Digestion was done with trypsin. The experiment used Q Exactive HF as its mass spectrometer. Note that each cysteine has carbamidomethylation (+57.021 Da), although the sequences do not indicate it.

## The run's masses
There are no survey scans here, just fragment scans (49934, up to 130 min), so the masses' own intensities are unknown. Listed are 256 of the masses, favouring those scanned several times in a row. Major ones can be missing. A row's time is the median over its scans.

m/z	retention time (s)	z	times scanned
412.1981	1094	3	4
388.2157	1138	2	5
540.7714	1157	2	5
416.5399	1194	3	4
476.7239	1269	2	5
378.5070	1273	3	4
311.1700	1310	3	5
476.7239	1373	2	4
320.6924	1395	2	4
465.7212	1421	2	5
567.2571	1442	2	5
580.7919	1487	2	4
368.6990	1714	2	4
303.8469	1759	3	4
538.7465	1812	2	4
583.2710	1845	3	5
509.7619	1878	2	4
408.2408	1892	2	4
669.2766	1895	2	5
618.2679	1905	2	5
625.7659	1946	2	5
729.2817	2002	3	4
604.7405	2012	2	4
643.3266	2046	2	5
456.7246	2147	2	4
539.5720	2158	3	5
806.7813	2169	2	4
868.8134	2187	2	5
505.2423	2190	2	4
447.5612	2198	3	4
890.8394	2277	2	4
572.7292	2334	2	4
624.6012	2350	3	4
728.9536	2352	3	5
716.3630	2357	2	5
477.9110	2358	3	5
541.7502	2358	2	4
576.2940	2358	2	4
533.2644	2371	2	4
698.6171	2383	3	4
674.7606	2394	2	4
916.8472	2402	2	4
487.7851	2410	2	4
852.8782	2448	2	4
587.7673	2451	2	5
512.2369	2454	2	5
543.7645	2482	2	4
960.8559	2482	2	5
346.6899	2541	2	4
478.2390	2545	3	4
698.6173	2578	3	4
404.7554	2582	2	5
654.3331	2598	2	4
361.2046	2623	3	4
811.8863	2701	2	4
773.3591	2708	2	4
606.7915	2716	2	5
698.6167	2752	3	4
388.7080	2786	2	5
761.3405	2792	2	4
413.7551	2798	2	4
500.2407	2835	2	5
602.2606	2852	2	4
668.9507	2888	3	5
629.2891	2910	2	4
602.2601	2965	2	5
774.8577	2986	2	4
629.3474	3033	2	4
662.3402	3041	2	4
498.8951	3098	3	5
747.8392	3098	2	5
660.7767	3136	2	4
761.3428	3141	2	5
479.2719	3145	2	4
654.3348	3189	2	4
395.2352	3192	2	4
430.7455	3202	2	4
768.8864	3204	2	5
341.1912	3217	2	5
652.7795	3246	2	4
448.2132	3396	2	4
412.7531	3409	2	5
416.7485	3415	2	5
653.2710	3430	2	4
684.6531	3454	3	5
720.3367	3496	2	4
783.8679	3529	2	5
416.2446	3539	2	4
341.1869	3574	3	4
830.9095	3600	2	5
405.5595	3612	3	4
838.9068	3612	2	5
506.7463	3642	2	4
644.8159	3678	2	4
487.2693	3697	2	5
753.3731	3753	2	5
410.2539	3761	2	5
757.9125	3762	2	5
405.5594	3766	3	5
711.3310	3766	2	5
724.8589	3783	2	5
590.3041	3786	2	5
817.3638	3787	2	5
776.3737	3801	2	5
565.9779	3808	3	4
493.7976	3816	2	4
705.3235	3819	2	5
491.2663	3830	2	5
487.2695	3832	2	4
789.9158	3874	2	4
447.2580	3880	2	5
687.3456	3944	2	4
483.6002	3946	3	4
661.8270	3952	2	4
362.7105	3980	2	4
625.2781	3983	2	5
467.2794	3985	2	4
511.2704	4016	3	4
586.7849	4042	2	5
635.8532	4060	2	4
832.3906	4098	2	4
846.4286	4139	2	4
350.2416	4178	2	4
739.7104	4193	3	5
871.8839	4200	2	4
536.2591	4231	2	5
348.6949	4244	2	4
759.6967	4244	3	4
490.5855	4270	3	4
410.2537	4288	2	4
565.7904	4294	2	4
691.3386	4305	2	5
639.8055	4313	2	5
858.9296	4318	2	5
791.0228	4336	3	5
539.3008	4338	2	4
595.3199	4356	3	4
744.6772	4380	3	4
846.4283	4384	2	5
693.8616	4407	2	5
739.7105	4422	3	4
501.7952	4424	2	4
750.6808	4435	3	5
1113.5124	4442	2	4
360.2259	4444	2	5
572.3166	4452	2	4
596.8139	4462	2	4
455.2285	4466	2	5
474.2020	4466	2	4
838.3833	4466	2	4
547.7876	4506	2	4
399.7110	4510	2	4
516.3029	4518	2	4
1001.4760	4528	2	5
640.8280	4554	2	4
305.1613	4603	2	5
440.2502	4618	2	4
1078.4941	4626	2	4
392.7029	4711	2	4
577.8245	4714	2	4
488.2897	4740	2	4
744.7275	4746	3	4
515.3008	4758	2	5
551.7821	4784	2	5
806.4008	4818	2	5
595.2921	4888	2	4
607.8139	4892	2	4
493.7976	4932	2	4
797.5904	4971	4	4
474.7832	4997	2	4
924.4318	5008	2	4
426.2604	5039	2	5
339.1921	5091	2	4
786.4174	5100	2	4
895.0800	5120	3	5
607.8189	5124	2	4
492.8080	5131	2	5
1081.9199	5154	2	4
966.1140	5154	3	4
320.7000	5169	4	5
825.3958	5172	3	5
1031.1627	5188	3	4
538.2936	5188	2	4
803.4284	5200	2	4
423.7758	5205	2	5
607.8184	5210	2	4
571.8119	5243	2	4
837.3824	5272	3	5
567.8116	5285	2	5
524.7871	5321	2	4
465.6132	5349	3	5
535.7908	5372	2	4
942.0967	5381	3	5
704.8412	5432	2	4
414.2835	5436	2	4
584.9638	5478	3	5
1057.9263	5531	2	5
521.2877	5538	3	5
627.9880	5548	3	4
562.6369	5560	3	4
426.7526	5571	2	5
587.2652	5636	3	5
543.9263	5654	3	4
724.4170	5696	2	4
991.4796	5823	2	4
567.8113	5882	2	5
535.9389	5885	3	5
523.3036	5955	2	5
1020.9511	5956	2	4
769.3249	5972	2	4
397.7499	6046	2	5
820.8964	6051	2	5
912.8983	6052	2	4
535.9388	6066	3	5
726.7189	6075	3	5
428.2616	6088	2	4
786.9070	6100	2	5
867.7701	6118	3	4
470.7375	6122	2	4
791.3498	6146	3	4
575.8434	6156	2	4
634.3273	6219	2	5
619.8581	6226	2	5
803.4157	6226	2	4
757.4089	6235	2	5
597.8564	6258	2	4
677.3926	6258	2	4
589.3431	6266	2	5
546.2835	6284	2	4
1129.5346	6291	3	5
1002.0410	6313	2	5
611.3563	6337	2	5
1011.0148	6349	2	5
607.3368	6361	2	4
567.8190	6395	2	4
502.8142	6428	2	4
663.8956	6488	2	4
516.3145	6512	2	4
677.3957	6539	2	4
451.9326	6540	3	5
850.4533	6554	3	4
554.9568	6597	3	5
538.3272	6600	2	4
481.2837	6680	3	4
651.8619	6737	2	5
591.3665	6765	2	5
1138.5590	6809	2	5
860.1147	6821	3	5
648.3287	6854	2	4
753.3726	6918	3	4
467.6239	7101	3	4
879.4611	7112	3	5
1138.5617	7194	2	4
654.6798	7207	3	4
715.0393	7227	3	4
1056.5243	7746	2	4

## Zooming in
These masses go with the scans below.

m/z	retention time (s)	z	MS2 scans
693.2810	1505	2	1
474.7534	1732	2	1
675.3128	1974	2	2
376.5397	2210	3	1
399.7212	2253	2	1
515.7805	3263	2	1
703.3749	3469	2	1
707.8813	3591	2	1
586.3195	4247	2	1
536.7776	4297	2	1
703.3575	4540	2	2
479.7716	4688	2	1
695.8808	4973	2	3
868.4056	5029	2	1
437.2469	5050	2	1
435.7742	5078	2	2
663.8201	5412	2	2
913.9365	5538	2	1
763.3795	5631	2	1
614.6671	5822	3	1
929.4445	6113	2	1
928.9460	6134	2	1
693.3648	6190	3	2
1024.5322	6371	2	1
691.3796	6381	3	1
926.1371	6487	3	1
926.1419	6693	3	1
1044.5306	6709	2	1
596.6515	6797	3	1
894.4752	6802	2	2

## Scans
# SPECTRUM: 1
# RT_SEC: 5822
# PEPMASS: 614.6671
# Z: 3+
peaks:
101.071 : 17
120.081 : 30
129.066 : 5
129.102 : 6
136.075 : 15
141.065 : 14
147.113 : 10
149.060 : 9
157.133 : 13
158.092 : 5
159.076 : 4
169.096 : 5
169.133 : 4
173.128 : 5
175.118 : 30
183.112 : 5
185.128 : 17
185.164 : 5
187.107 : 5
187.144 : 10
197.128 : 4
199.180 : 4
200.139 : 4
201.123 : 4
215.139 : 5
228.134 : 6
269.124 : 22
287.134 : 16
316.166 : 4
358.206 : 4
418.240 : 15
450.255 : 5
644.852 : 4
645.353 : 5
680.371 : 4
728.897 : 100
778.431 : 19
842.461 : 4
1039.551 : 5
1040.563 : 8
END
Peaks accounted for: 101.07: Imm-Q, 120.08: Imm-F, 141.07: b2-H2O, 158.09: y1-NH3, 159.08: b2, 169.10: int PA, 169.13: int VP-CO, 175.12: y1, 187.11: int SV, 197.13: int VP, 200.14: int QV-CO, 228.13: int QV, 269.12: b3-H2O, 287.13: b3, 316.17: int PAF, 418.24: y4, 450.26: y8++, 644.85: y11++, 645.35: y11++ iso1, 680.37: y12++, 728.90: y13++, 778.43: y14++, 842.46: y15++, 1039.55: b10-NH3
Candidates, best first:
1. GTQVPAFLEIRPDGSVR (99%)

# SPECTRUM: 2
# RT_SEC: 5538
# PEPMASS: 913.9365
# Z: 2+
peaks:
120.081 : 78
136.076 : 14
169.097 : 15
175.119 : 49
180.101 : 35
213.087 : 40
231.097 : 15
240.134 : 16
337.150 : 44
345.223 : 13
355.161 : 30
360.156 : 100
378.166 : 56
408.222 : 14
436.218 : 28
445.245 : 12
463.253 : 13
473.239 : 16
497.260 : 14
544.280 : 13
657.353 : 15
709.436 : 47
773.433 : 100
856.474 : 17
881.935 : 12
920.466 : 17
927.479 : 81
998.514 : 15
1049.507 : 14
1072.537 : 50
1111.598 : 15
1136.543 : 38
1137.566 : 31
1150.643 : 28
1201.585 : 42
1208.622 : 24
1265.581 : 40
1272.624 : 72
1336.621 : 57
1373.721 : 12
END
Peaks accounted for: 120.08: Imm-F, 169.10: int PA, 175.12: y1, 213.09: b2-H2O, 231.10: b2, 345.22: y3, 360.16: b3-H2O, 378.17: b3, 473.24: b4-H2O, 544.28: b5-H2O, 709.44: y7-CH4SO, 773.43: y7, 856.47: y8-CH4SO, 881.94: precursor-CH4SO++, 920.47: y8, 1049.51: y9, 1072.54: y10-CH4SO, 1136.54: y10, 1201.59: y11-CH4SO, 1265.58: y11, 1272.62: y12-CH4SO, 1336.62: y12
Candidates, best first:
1. ETFIAESEM[Oxidation]PALM[Oxidation]GLR (99%)

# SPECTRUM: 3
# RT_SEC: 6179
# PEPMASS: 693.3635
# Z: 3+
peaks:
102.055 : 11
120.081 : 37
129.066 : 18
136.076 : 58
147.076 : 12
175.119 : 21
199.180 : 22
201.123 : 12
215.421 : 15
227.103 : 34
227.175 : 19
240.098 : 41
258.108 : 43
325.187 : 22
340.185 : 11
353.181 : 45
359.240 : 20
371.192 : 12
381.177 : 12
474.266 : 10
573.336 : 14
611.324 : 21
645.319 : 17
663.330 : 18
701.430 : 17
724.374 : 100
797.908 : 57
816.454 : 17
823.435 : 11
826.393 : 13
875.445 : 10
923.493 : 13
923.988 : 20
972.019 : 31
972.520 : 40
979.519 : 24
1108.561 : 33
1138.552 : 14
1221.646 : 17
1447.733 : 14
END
Peaks accounted for: 102.06: a1, 120.08: Imm-F, 136.08: Imm-Y, 175.12: y1, 199.18: int II-CO, 227.10: int PE, 227.18: int II, 240.10: b2-H2O, 258.11: b2, 340.19: int PEI, 353.18: b3-H2O, 359.24: y3, 371.19: b3, 474.27: y4, 573.34: y5, 611.32: y10++, 701.43: y6, 724.37: y12++, 797.91: y13++, 816.45: y7, 979.52: y8, 1108.56: y9, 1221.65: y10, 1447.73: y12
Candidates, best first:
1. EQIIFPEIEYDKVDALR (99%)

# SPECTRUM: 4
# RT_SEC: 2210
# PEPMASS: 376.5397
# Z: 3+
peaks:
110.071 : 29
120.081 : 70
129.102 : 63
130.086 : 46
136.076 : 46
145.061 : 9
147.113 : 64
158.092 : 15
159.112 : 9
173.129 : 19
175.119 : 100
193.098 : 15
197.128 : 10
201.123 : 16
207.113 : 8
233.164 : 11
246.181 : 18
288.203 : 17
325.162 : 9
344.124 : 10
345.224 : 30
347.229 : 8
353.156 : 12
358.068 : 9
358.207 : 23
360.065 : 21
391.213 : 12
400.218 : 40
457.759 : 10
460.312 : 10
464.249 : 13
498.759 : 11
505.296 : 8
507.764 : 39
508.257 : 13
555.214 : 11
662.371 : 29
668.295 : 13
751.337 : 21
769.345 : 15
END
Peaks accounted for: 110.07: Imm-H, 129.10: y1-H2O, 130.09: y1-NH3, 147.11: y1, 173.13: a2, 201.12: b2, 246.18: y2, 347.23: y3, 353.16: int SGAH, 391.21: y7-H2O++, 400.22: y7++, 460.31: y4, 464.25: y9++, 498.76: y10-H2O++, 507.76: y10++, 662.37: y6, 668.30: b7
Candidates, best first:
1. LSGAHSDLTVK (99%)

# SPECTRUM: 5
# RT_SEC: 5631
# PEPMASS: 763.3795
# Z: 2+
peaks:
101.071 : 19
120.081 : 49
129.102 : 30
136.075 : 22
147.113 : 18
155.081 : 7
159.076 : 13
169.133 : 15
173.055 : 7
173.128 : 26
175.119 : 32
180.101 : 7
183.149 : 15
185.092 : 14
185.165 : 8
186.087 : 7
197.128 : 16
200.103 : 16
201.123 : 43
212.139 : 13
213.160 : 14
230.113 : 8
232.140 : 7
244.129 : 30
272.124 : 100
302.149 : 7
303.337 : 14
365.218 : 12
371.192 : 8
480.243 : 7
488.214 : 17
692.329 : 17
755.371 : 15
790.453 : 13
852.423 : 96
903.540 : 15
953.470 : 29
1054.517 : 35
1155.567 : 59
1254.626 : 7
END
Peaks accounted for: 120.08: Imm-F, 129.10: y1-H2O, 147.11: y1, 155.08: int PG, 173.06: b2, 173.13: int VT-CO, 201.12: int VT, 244.13: a3, 272.12: b3, 302.15: int PGF, 365.22: y3, 371.19: b4, 480.24: y4, 488.21: int PGFAD, 755.37: y7, 852.42: y8, 953.47: y9, 1054.52: y10, 1155.57: y11, 1254.63: y12
Candidates, best first:
1. DGVVTTTPGFADAFK (99%)

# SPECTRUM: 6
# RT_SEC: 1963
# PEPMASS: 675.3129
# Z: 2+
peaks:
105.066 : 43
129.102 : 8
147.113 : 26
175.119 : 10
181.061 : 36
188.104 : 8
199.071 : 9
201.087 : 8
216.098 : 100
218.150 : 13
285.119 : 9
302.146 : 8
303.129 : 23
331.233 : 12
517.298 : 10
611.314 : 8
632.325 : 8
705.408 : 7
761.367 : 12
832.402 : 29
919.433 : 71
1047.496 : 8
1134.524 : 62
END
Peaks accounted for: 129.10: y1-H2O, 147.11: y1, 188.10: a2, 199.07: b2-NH3, 201.09: int AE, 216.10: b2, 218.15: y2, 285.12: b3-H2O, 303.13: b3, 331.23: y3, 517.30: y5, 632.33: y6, 761.37: y7, 832.40: y8, 919.43: y9, 1047.50: y10, 1134.52: y11
Candidates, best first:
1. SQSQSAEDADLAK (99%)

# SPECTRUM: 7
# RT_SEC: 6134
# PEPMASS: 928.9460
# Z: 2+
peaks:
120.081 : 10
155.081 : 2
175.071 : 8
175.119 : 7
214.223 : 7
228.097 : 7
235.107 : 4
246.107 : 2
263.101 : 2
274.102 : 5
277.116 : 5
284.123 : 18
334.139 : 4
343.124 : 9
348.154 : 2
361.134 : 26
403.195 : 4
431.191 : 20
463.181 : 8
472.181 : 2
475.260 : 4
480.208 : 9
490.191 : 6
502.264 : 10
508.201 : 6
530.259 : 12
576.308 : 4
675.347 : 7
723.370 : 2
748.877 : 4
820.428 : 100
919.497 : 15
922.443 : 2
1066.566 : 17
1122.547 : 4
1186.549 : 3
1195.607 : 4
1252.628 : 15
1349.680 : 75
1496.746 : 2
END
Peaks accounted for: 120.08: Imm-F, 155.08: int PG, 175.07: b2, 175.12: y1, 228.10: b3-H2O, 235.11: int DF-CO, 246.11: b3, 263.10: int DF, 274.10: int SAD, 277.12: int EF, 284.12: int PGE, 334.14: int ADF, 343.12: b4-H2O, 361.13: b4, 431.19: int ADFP, 475.26: y4, 480.21: a5, 490.19: b5-H2O, 508.20: b5, 530.26: int PGEFV, 576.31: y5, 675.35: y12++, 723.37: y6, 748.88: y13++, 820.43: y7, 919.50: y8, 1066.57: y9, 1195.61: y10, 1252.63: y11, 1349.68: y12, 1496.75: y13
Candidates, best first:
1. SSADFPGEFVPFTAQTR (99%)

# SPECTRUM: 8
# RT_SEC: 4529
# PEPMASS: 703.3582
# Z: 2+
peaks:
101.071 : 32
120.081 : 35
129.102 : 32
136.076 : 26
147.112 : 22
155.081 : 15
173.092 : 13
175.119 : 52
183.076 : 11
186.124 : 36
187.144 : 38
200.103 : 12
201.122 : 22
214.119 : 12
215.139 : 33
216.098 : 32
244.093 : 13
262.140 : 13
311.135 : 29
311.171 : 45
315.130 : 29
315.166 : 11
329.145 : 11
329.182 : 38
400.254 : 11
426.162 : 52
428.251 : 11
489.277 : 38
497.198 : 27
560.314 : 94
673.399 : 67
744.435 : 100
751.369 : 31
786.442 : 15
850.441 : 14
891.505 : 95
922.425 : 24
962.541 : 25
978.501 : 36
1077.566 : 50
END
Peaks accounted for: 101.07: Imm-Q, 120.08: Imm-F, 173.09: a2, 175.12: y1, 183.08: b2-H2O, 200.10: int AQ, 216.10: int QD-CO, 244.09: int QD, 311.14: b3-H2O, 315.13: int AQD, 315.17: int SVQ, 329.15: b3, 426.16: b4-H2O, 489.28: y4, 497.20: b5-H2O, 560.31: y5, 673.40: y6, 744.44: y7, 891.51: y8, 962.54: y9, 1077.57: y10
Candidates, best first:
1. EAQDAFAIASVQR (99%)

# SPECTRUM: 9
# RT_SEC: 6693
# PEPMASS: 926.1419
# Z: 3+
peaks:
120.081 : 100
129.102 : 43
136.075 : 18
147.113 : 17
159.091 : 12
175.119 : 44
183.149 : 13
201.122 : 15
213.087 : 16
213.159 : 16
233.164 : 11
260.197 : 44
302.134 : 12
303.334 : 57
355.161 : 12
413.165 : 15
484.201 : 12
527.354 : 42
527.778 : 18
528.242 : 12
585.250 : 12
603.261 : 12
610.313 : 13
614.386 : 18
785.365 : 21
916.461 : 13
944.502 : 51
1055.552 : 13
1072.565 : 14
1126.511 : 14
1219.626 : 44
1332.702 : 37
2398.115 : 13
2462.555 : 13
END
Peaks accounted for: 120.08: Imm-F, 129.10: y1-H2O, 147.11: y1, 201.12: int SL, 213.09: b2-H2O, 213.16: int VL, 260.20: y2, 302.13: int TEA, 413.17: b4-H2O, 484.20: b5-H2O, 527.35: y5, 527.78: y10-H2O++, 585.25: b6-H2O, 603.26: b6, 610.31: y11++, 614.39: y6, 785.37: b8-H2O, 916.46: b9, 944.50: y9, 1072.57: y10, 1219.63: y11, 1332.70: y12
Candidates, best first:
1. ETEAATSLINGGADILFQNTDSPAVLK via the M+1 peak (90%)

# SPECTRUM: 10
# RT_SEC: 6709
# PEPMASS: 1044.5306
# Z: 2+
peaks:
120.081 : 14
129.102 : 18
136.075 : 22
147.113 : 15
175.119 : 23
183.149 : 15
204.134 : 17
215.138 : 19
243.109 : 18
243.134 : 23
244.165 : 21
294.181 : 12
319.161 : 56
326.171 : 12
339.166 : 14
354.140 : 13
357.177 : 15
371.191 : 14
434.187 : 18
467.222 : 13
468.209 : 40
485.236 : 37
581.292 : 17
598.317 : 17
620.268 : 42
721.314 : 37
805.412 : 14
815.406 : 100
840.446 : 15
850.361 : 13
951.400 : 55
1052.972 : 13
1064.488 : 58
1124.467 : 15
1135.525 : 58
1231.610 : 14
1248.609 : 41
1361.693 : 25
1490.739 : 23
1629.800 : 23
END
Peaks accounted for: 129.10: y1-H2O, 147.11: y1, 204.13: y2, 215.14: a2, 243.11: int QN, 243.13: b2, 319.16: y3, 339.17: int NLE-H2O, 357.18: int NLE, 371.19: b3, 434.19: y4, 467.22: b4-H2O, 468.21: b4-NH3, 485.24: b4, 581.29: b5-NH3, 598.32: b5, 620.27: y5, 721.31: y6, 840.45: b7, 850.36: y7, 951.40: y8, 1064.49: y9, 1135.53: y10, 1248.61: y11, 1361.69: y12, 1490.74: y13
Candidates, best first:
1. IEQNLELLAITETWDN[Deamidated]GK (99%)

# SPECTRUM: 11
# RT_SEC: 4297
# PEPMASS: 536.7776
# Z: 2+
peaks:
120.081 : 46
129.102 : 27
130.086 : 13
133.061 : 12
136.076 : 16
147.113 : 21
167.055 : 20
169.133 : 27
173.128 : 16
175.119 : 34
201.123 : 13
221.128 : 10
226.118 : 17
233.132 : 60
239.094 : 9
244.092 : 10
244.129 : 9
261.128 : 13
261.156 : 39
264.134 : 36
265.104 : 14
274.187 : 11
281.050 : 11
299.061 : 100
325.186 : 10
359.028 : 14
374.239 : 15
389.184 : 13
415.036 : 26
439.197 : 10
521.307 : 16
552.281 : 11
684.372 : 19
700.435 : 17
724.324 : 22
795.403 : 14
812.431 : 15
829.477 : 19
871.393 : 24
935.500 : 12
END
Peaks accounted for: 120.08: Imm-F, 129.10: y1-H2O, 130.09: y1-NH3, 136.08: Imm-Y, 147.11: y1, 233.13: a2, 244.13: y2-NH3, 261.13: b2, 261.16: y2, 325.19: b3-CH4SO, 374.24: y3, 389.18: b3, 439.20: int QYF, 521.31: y4, 552.28: int LQYF, 684.37: y5, 795.40: y6-NH3, 812.43: y6
Candidates, best first:
1. M[Oxidation]LQYFINK (99%)

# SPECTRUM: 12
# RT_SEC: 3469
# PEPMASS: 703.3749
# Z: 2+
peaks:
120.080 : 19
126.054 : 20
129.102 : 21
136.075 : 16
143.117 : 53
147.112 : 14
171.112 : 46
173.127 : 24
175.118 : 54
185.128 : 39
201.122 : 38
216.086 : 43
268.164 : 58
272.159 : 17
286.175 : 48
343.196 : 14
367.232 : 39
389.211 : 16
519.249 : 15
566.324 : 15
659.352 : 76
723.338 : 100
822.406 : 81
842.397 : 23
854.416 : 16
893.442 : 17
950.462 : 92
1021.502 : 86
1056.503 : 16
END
Peaks accounted for: 129.10: y1-H2O, 136.08: Imm-Y, 143.12: int VA-CO, 147.11: y1, 171.11: int VA, 173.13: int TV-CO, 185.13: b2, 201.12: int TV, 268.16: b3-H2O, 272.16: int ATV, 286.18: b3, 343.20: int ATVA, 367.23: b4-H2O, 389.21: y4, 566.32: b7-H2O, 723.34: y8, 822.41: y9, 893.44: y10, 950.46: y11, 1021.50: y12
Candidates, best first:
1. LATVAGAVGGGYAGNK (99%)

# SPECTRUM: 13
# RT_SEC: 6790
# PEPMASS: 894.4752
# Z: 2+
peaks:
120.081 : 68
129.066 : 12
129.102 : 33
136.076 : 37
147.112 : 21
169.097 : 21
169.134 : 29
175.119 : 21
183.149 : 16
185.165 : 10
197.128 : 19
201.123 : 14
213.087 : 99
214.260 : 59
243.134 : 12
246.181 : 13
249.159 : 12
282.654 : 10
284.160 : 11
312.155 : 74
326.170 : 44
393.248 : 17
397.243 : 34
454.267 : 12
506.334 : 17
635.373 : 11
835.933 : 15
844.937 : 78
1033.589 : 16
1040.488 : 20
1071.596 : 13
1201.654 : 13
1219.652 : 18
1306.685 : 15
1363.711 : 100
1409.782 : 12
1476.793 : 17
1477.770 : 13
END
Peaks accounted for: 120.08: Imm-F, 129.10: y1-H2O, 147.11: y1, 169.13: a2, 197.13: b2, 213.09: int PD, 243.13: int IE, 246.18: y2, 284.16: a3, 312.16: b3, 326.17: int PDI, 393.25: y3, 506.33: y4, 635.37: y5, 835.93: y16-H2O++, 844.94: y16++, 1033.59: y9, 1040.49: b11, 1201.65: y11-H2O, 1219.65: y11, 1306.69: y12, 1363.71: y13, 1476.79: y14
Candidates, best first:
1. VPDIGSGEGEVIELFVK (99%)

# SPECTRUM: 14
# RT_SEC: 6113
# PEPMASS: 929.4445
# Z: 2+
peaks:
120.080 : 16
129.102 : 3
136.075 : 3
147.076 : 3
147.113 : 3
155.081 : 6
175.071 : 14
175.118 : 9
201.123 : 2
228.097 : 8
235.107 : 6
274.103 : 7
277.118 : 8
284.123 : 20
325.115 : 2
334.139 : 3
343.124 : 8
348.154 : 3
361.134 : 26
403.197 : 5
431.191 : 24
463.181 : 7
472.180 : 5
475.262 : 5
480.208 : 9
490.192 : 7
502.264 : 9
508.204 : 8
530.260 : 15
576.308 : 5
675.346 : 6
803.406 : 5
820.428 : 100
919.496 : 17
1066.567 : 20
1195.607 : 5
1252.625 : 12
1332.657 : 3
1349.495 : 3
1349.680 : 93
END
Peaks accounted for: 120.08: Imm-F, 147.08: a2, 155.08: int PG, 175.07: b2, 175.12: y1, 228.10: b3-H2O, 274.10: int SAD, 277.12: int EF, 284.12: int PGE, 334.14: int ADF, 343.12: b4-H2O, 361.13: b4, 431.19: int ADFP, 475.26: y4, 480.21: a5, 490.19: b5-H2O, 508.20: b5, 530.26: int PGEFV, 576.31: y5, 675.35: y12++, 803.41: y7-NH3, 820.43: y7, 919.50: y8, 1066.57: y9, 1195.61: y10, 1252.63: y11, 1332.66: y12-NH3, 1349.68: y12
Candidates, best first:
1. SSADFPGEFVPFTAQTR via the M+1 peak (99%)

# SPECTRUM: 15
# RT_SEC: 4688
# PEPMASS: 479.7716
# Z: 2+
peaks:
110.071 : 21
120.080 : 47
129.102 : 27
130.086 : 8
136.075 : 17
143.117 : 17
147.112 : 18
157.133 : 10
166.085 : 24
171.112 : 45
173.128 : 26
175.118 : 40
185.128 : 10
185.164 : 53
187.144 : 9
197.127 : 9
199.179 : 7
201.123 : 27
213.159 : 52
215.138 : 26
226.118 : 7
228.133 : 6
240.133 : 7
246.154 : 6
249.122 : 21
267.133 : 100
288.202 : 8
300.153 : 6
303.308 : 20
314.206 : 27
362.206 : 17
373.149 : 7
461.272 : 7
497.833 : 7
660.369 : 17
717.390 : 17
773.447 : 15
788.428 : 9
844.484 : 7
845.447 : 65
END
Peaks accounted for: 129.10: y1-H2O, 130.09: y1-NH3, 143.12: a2, 147.11: y1, 171.11: b2, 226.12: int AGP, 373.15: int GPW[Dioxidation], 660.37: y5, 717.39: y6, 788.43: y7, 845.45: y8
Candidates, best first:
1. IGAGPW[Dioxidation]VVK (85%)

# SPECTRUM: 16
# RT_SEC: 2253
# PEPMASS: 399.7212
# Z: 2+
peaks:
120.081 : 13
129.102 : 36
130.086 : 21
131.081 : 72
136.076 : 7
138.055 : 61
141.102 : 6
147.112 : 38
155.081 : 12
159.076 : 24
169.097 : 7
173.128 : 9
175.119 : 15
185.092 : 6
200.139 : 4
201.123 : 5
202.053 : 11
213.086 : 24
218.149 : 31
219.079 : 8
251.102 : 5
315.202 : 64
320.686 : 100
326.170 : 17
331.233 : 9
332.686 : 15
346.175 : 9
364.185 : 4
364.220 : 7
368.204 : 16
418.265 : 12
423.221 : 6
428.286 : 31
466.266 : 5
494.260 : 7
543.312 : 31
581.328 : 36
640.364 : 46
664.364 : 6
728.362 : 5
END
Peaks accounted for: 129.10: y1-H2O, 130.09: y1-NH3, 131.08: a2, 141.10: int AP-CO, 147.11: y1, 159.08: b2, 169.10: int AP, 185.09: int PD-CO, 200.14: y2-H2O, 201.12: y2-NH3, 213.09: int PD, 218.15: y2, 315.20: y3, 320.69: y6++, 326.17: int PDL, 423.22: int PDLP, 428.29: y4, 494.26: int PDLPA, 543.31: y5, 640.36: y6
Candidates, best first:
1. SAPDLPAK (99%)

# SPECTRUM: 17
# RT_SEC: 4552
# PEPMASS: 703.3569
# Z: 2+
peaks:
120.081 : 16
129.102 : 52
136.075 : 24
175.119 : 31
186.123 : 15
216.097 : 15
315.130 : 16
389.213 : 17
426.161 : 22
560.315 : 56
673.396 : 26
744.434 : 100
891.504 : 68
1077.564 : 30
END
Same precursor as scan 8 and at about the same time. Recurring here: scan 8's y1, y5, y6, y7, y8 and y10.
Peaks accounted for: 120.08: Imm-F, 175.12: y1, 315.13: int AQD, 426.16: b4-H2O, 560.32: y5, 673.40: y6, 744.43: y7, 891.50: y8, 1077.56: y10
Candidates, best first:
1. EAQDAFAIASVQR (99%)

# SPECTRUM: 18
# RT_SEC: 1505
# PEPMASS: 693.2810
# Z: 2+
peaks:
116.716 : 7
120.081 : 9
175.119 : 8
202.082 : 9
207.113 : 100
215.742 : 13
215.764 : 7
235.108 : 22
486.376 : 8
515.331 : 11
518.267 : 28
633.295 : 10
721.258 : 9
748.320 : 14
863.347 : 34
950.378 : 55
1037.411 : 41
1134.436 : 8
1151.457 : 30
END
Peaks accounted for: 120.08: Imm-F, 175.12: y1, 202.08: int NS, 207.11: a2, 235.11: b2, 518.27: y4, 633.30: y5, 748.32: y6, 863.35: y7, 950.38: y8, 1037.41: y9, 1134.44: y10-NH3, 1151.46: y10
Candidates, best first:
1. SFNSSDDDSQQR (99%)

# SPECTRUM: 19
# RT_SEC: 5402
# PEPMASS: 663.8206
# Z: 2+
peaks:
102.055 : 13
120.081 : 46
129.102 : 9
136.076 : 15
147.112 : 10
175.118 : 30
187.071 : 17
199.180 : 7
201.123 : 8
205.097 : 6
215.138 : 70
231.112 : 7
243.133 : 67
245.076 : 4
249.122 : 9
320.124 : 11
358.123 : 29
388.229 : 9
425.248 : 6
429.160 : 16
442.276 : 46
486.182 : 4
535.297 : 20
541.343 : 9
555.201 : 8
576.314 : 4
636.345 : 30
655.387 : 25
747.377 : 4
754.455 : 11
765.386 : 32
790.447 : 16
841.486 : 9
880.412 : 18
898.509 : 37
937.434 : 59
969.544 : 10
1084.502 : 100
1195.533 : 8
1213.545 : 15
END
Peaks accounted for: 102.06: Imm-E, 120.08: Imm-F, 175.12: y1, 205.10: int FG, 215.14: a2, 231.11: int TF-H2O, 243.13: b2, 245.08: int N[Deamidated]E, 249.12: int TF, 320.12: int FGN[Deamidated], 388.23: y3, 535.30: y4, 636.35: y5, 747.38: y6-H2O, 765.39: y6, 880.41: y7, 937.43: y8, 1084.50: y9, 1195.53: y10-H2O, 1213.55: y10
Candidates, best first:
1. IEFGN[Deamidated]ETFNVR (99%)

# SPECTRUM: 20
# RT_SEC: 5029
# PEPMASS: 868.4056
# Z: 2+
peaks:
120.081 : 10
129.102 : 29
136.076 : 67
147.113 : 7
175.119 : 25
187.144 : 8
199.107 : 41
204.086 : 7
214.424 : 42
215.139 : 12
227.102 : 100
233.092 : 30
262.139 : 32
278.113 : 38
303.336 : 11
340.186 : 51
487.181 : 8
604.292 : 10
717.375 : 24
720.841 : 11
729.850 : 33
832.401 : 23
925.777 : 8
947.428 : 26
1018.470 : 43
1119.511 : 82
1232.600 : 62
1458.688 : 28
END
Peaks accounted for: 129.10: y1-H2O, 136.08: Imm-Y, 147.11: y1, 187.14: int LT-CO, 199.11: int PE-CO, 215.14: int LT, 227.10: int PE, 262.14: y2, 278.11: b2, 340.19: int PEL, 487.18: b4-NH3, 604.29: y5, 717.38: y6, 720.84: y13-H2O++, 729.85: y13++, 832.40: y7, 947.43: y8, 1018.47: y9, 1119.51: y10, 1232.60: y11, 1458.69: y13
Candidates, best first:
1. YNPELTADDLNDIDK (99%)

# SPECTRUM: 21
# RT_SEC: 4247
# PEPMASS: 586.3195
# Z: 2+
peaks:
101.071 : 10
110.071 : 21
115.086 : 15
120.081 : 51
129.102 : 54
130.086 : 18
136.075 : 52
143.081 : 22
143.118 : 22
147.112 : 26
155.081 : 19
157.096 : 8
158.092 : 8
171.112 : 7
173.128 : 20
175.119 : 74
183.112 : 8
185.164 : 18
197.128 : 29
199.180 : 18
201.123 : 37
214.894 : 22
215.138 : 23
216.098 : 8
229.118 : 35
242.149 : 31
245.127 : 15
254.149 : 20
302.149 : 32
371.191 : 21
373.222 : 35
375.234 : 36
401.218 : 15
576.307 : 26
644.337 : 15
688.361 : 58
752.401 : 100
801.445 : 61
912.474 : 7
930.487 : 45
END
Peaks accounted for: 115.09: a2, 143.08: b2, 158.09: y1-NH3, 175.12: y1, 242.15: b3, 371.19: b4, 375.23: y3, 688.36: y6, 801.45: y7, 912.47: y8-H2O, 930.49: y8
Candidates, best first:
1. AAVELTPDLSR (99%)

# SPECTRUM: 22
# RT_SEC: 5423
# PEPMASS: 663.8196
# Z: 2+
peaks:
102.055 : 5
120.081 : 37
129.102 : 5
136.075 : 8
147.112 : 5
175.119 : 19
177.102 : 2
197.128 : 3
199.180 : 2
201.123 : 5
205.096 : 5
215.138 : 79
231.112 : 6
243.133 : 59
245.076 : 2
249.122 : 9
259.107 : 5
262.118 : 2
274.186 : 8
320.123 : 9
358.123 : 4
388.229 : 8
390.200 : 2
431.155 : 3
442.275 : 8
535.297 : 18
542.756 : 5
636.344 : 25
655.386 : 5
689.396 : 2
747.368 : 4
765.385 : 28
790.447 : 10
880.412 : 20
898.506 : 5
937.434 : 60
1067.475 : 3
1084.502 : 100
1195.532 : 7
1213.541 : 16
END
The same precursor as scan 19 and at about the same time. Recurring here: that scan's y3, y4, y5, y6, y7, y8, y9 and y10.
Peaks accounted for: 102.06: Imm-E, 120.08: Imm-F, 175.12: y1, 177.10: int FG-CO, 205.10: int FG, 215.14: a2, 231.11: int TF-H2O, 243.13: b2, 245.08: int N[Deamidated]E, 249.12: int TF, 262.12: int FN, 274.19: y2, 320.12: int FGN[Deamidated], 388.23: y3, 390.20: b3, 535.30: y4, 542.76: y9++, 636.34: y5, 747.37: y6-H2O, 765.39: y6, 880.41: y7, 937.43: y8, 1067.48: y9-NH3, 1084.50: y9, 1195.53: y10-H2O, 1213.54: y10
Candidates, best first:
1. IEFGN[Deamidated]ETFNVR (99%)

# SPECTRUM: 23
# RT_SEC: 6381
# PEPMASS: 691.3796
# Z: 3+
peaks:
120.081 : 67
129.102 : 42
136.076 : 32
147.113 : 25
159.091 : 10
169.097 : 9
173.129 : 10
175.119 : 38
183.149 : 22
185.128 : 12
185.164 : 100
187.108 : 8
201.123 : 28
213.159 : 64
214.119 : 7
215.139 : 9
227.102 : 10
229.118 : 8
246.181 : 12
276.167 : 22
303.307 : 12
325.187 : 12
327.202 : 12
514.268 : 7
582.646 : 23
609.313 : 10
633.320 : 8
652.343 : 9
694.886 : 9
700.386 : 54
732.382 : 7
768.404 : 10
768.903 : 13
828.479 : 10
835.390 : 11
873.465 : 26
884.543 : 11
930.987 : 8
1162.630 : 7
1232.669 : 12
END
Peaks accounted for: 120.08: Imm-F, 129.10: y1-H2O, 147.11: y1, 159.09: Imm-W, 185.16: a2, 201.12: int EV-CO, 213.16: b2, 214.12: int VN, 227.10: int PE, 229.12: int EV, 246.18: y2, 325.19: int NPI, 327.20: b3, 514.27: int PIM[Oxidation]GV, 582.65: y15+++, 694.89: y12++, 700.39: y6, 768.40: y13++, 768.90: y13++ iso1, 828.48: y7, 873.47: y15++, 1232.67: y10
Candidates, best first:
1. IVNPIM[Oxidation]GVAFWKPEVEVK (99%)

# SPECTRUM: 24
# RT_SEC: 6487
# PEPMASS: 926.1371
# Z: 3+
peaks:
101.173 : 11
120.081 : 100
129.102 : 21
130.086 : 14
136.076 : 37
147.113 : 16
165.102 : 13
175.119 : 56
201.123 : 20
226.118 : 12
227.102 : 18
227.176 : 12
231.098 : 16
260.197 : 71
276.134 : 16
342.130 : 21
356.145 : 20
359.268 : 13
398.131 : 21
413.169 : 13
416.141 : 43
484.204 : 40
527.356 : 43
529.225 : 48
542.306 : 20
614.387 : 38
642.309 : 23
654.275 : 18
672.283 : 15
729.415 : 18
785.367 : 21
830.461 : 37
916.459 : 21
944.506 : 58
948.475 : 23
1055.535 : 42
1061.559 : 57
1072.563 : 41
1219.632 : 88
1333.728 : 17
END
Peaks accounted for: 120.08: Imm-F, 129.10: y1-H2O, 130.09: y1-NH3, 147.11: y1, 201.12: int SL, 227.18: int LI, 231.10: b2, 260.20: y2, 276.13: int FQ, 342.13: b3-H2O, 359.27: y3, 413.17: b4-H2O, 484.20: b5-H2O, 527.36: y5, 614.39: y6, 672.28: b7-H2O, 729.42: y7, 785.37: b8-H2O, 830.46: y8, 916.46: b9, 944.51: y9, 1055.54: y10-NH3, 1072.56: y10, 1219.63: y11
Candidates, best first:
1. ETEAATSLIN[Deamidated]GGADILFQNTDSPAVLK (75%)
2. ETEAATSLINGGADILFQNTDSPAVLK via the M+1 peak (15%)
The 1 Da shift has two readings: isotope or deamidation.

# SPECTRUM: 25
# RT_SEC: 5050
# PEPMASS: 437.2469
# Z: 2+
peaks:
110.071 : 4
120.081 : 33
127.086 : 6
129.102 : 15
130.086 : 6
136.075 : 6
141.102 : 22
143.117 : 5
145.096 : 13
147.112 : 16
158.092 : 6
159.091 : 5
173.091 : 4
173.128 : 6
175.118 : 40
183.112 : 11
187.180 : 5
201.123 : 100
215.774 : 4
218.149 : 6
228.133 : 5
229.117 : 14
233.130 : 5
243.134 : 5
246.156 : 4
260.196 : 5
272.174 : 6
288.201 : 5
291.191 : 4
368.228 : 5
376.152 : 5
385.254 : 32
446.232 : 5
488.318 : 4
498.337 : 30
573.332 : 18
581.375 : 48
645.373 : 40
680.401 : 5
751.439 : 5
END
Peaks accounted for: 158.09: y1-NH3, 175.12: y1, 201.12: a2, 229.12: b2, 288.20: y2, 368.23: y3-NH3, 376.15: b3, 385.25: y3, 498.34: y4, 581.38: y5-CH4SO, 645.37: y5
Candidates, best first:
1. DIM[Oxidation]LPLR (99%)

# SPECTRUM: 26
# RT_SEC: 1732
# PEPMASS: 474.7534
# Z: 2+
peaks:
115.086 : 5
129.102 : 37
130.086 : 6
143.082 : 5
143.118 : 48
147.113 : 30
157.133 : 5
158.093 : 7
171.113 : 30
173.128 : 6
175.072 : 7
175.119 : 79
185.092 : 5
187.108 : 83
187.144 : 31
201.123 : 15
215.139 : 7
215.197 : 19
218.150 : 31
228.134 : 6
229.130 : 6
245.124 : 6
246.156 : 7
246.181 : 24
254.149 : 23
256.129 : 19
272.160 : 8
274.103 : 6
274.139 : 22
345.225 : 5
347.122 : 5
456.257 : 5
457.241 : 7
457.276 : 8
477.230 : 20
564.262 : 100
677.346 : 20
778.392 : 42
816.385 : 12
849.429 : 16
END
Peaks accounted for: 129.10: y1-H2O, 130.09: y1-NH3, 143.12: a2, 147.11: y1, 171.11: b2, 187.14: int TI-CO, 201.12: y2-NH3, 215.14: int TI, 218.15: y2, 254.15: b3-H2O, 272.16: b3, 274.10: int SDA, 347.12: int SGSD, 477.23: y5, 564.26: y6, 677.35: y7, 778.39: y8, 849.43: y9
Candidates, best first:
1. VATISGSDAK (99%)

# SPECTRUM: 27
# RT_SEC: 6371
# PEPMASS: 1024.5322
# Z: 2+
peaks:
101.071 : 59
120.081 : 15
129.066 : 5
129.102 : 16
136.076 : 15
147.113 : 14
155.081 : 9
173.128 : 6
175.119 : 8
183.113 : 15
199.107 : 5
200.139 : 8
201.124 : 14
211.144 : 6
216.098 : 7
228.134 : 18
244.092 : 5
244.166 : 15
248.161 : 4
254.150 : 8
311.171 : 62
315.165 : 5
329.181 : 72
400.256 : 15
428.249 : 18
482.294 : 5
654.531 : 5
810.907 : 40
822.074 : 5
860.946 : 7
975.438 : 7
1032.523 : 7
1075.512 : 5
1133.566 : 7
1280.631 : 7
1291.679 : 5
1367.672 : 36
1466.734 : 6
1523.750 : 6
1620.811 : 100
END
Peaks accounted for: 101.07: Imm-Q, 120.08: Imm-F, 129.10: y1-H2O, 147.11: y1, 155.08: int PG, 173.13: a2, 183.11: b2-H2O, 200.14: int QV-CO, 201.12: b2, 216.10: int SQ, 228.13: int QV, 248.16: y2, 254.15: int VPG, 311.17: b3-H2O, 315.17: int SQV, 329.18: b3, 400.26: a4, 428.25: b4, 810.91: y15++, 1032.52: y9, 1133.57: y10, 1280.63: y11, 1367.67: y12, 1466.73: y13, 1523.75: y14, 1620.81: y15
Candidates, best first:
1. LSQVPGVSFTEQEVADLTK (99%)

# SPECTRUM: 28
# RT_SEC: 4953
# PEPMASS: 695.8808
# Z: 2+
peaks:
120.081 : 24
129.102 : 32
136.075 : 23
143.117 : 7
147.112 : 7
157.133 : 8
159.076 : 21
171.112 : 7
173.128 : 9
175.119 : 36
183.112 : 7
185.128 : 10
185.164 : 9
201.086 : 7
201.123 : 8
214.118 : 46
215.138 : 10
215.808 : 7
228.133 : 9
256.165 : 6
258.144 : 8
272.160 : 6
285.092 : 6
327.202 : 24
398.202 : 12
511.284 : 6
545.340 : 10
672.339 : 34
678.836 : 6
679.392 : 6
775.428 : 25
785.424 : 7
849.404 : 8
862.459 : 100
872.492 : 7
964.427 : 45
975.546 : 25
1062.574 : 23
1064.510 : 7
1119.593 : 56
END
Peaks accounted for: 143.12: int GL-CO, 159.08: b2, 171.11: int GL, 173.13: int SI-CO, 175.12: y1, 183.11: int SI-H2O, 201.12: int SI, 228.13: int GLG, 258.14: int LGS, 272.16: b3, 398.20: b5-H2O, 511.28: b6-H2O, 545.34: y5, 775.43: y7, 862.46: y8, 975.55: y9, 1062.57: y10, 1119.59: y11
Candidates, best first:
1. TGLGSISTETGVLR (99%)

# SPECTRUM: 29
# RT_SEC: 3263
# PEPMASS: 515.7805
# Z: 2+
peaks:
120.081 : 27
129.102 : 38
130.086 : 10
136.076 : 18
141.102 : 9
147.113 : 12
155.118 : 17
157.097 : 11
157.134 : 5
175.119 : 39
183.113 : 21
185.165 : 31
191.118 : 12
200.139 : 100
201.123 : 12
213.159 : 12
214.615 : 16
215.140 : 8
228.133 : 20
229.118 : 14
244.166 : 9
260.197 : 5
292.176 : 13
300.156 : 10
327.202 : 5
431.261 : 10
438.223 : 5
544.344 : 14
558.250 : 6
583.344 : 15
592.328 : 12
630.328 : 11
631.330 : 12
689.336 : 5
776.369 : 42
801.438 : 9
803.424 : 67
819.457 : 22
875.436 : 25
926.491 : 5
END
Peaks accounted for: 129.10: y1-H2O, 130.09: y1-NH3, 147.11: y1, 200.14: a2, 228.13: b2, 431.26: y5, 544.34: y6, 803.42: y9
Candidates, best first:
1. NIGSDLGGAVK (85%)

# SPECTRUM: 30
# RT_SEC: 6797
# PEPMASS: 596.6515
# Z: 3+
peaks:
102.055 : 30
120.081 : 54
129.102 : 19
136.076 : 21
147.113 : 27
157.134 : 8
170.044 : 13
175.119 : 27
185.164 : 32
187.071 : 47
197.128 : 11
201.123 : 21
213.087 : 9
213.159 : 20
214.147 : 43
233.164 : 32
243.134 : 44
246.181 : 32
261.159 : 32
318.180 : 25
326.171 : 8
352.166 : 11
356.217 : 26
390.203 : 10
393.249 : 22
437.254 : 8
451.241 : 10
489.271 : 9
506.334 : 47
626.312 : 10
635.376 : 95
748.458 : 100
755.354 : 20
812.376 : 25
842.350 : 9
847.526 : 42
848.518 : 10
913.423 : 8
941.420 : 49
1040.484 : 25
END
The same neutral mass as scan 13, in a different charge state and at about the same time. Recurring here: scan 13's b2, b11, y1, y2, y3, y4 and y5.
Peaks accounted for: 102.06: Imm-E, 120.08: Imm-F, 129.10: y1-H2O, 147.11: y1, 185.16: int VI-CO, 187.07: int GE, 197.13: b2, 213.09: int PD, 213.16: int VI, 233.16: int LF-CO, 243.13: int IE, 246.18: y2, 261.16: int LF, 326.17: int PDI, 356.22: int IEL, 390.20: int ELF, 393.25: y3, 489.27: int ELFV, 506.33: y4, 626.31: b7, 635.38: y5, 748.46: y6, 755.35: b8, 812.38: b9, 847.53: y7, 913.42: a10, 941.42: b10, 1040.48: b11
Candidates, best first:
1. VPDIGSGEGEVIELFVK (98%)

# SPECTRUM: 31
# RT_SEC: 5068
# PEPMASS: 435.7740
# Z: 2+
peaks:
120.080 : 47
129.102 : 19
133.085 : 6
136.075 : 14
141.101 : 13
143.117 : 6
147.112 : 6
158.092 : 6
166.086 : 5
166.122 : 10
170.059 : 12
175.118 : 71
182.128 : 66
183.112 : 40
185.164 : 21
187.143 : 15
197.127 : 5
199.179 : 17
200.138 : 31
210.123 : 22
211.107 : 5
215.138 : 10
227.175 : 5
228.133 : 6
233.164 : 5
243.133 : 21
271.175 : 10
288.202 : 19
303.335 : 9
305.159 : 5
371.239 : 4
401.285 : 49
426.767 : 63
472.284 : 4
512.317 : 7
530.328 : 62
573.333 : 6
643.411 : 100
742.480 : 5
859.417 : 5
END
Peaks accounted for: 158.09: y1-NH3, 175.12: y1, 199.18: int LL-CO, 200.14: a2, 210.12: b2-H2O, 211.11: b2-NH3, 215.14: int LE-CO, 227.18: int LL, 228.13: b2, 243.13: int LE, 271.18: y2-NH3, 288.20: y2, 401.29: y3, 426.77: precursor-H2O++, 512.32: y4-H2O, 530.33: y4, 643.41: y5, 742.48: y6
Candidates, best first:
1. QVLELLR (99%)

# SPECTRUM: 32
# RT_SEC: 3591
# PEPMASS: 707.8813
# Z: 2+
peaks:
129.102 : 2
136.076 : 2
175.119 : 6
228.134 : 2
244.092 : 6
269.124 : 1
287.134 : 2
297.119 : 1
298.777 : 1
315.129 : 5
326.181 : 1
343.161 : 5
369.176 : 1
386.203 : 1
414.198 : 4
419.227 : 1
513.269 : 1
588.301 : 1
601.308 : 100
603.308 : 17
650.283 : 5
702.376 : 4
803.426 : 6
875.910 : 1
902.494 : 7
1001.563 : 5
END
Peaks accounted for: 129.10: y1-H2O, 228.13: int GAV, 244.09: b3, 287.13: a4, 297.12: b4-H2O, 315.13: b4, 343.16: int DGAV, 386.20: a5, 414.20: b5, 419.23: y5, 513.27: b6, 603.31: y7, 702.38: y8, 803.43: y9, 902.49: y10, 1001.56: y11
Candidates, best first:
1. ADGAVVVTVPSGTGGK (99%)

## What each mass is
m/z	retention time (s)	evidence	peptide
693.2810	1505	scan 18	SFNSSDDDSQQR
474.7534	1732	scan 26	VATISGSDAK
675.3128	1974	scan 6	SQSQSAEDADLAK
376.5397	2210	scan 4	LSGAHSDLTVK
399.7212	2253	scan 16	SAPDLPAK
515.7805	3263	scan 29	NIGSDLGGAVK
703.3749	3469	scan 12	LATVAGAVGGGYAGNK
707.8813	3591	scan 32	ADGAVVVTVPSGTGGK
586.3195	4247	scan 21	AAVELTPDLSR
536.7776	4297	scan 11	M[Oxidation]LQYFINK
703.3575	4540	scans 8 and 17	EAQDAFAIASVQR
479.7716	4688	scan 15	IGAGPW[Dioxidation]VVK
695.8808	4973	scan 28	TGLGSISTETGVLR
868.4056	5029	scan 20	YNPELTADDLNDIDK
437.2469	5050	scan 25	DIM[Oxidation]LPLR
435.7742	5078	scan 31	QVLELLR
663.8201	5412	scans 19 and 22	IEFGN[Deamidated]ETFNVR
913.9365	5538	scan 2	ETFIAESEM[Oxidation]PALM[Oxidation]GLR
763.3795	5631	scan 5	DGVVTTTPGFADAFK
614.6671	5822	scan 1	GTQVPAFLEIRPDGSVR
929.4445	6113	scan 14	SSADFPGEFVPFTAQTR via the M+1 peak
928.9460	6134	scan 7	SSADFPGEFVPFTAQTR
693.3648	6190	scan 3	EQIIFPEIEYDKVDALR
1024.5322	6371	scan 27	LSQVPGVSFTEQEVADLTK
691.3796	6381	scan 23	IVNPIM[Oxidation]GVAFWKPEVEVK
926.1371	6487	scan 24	ETEAATSLIN[Deamidated]GGADILFQNTDSPAVLK (uncertain)
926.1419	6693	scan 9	ETEAATSLINGGADILFQNTDSPAVLK via the M+1 peak
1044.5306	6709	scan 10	IEQNLELLAITETWDN[Deamidated]GK
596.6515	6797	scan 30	VPDIGSGEGEVIELFVK
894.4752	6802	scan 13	VPDIGSGEGEVIELFVK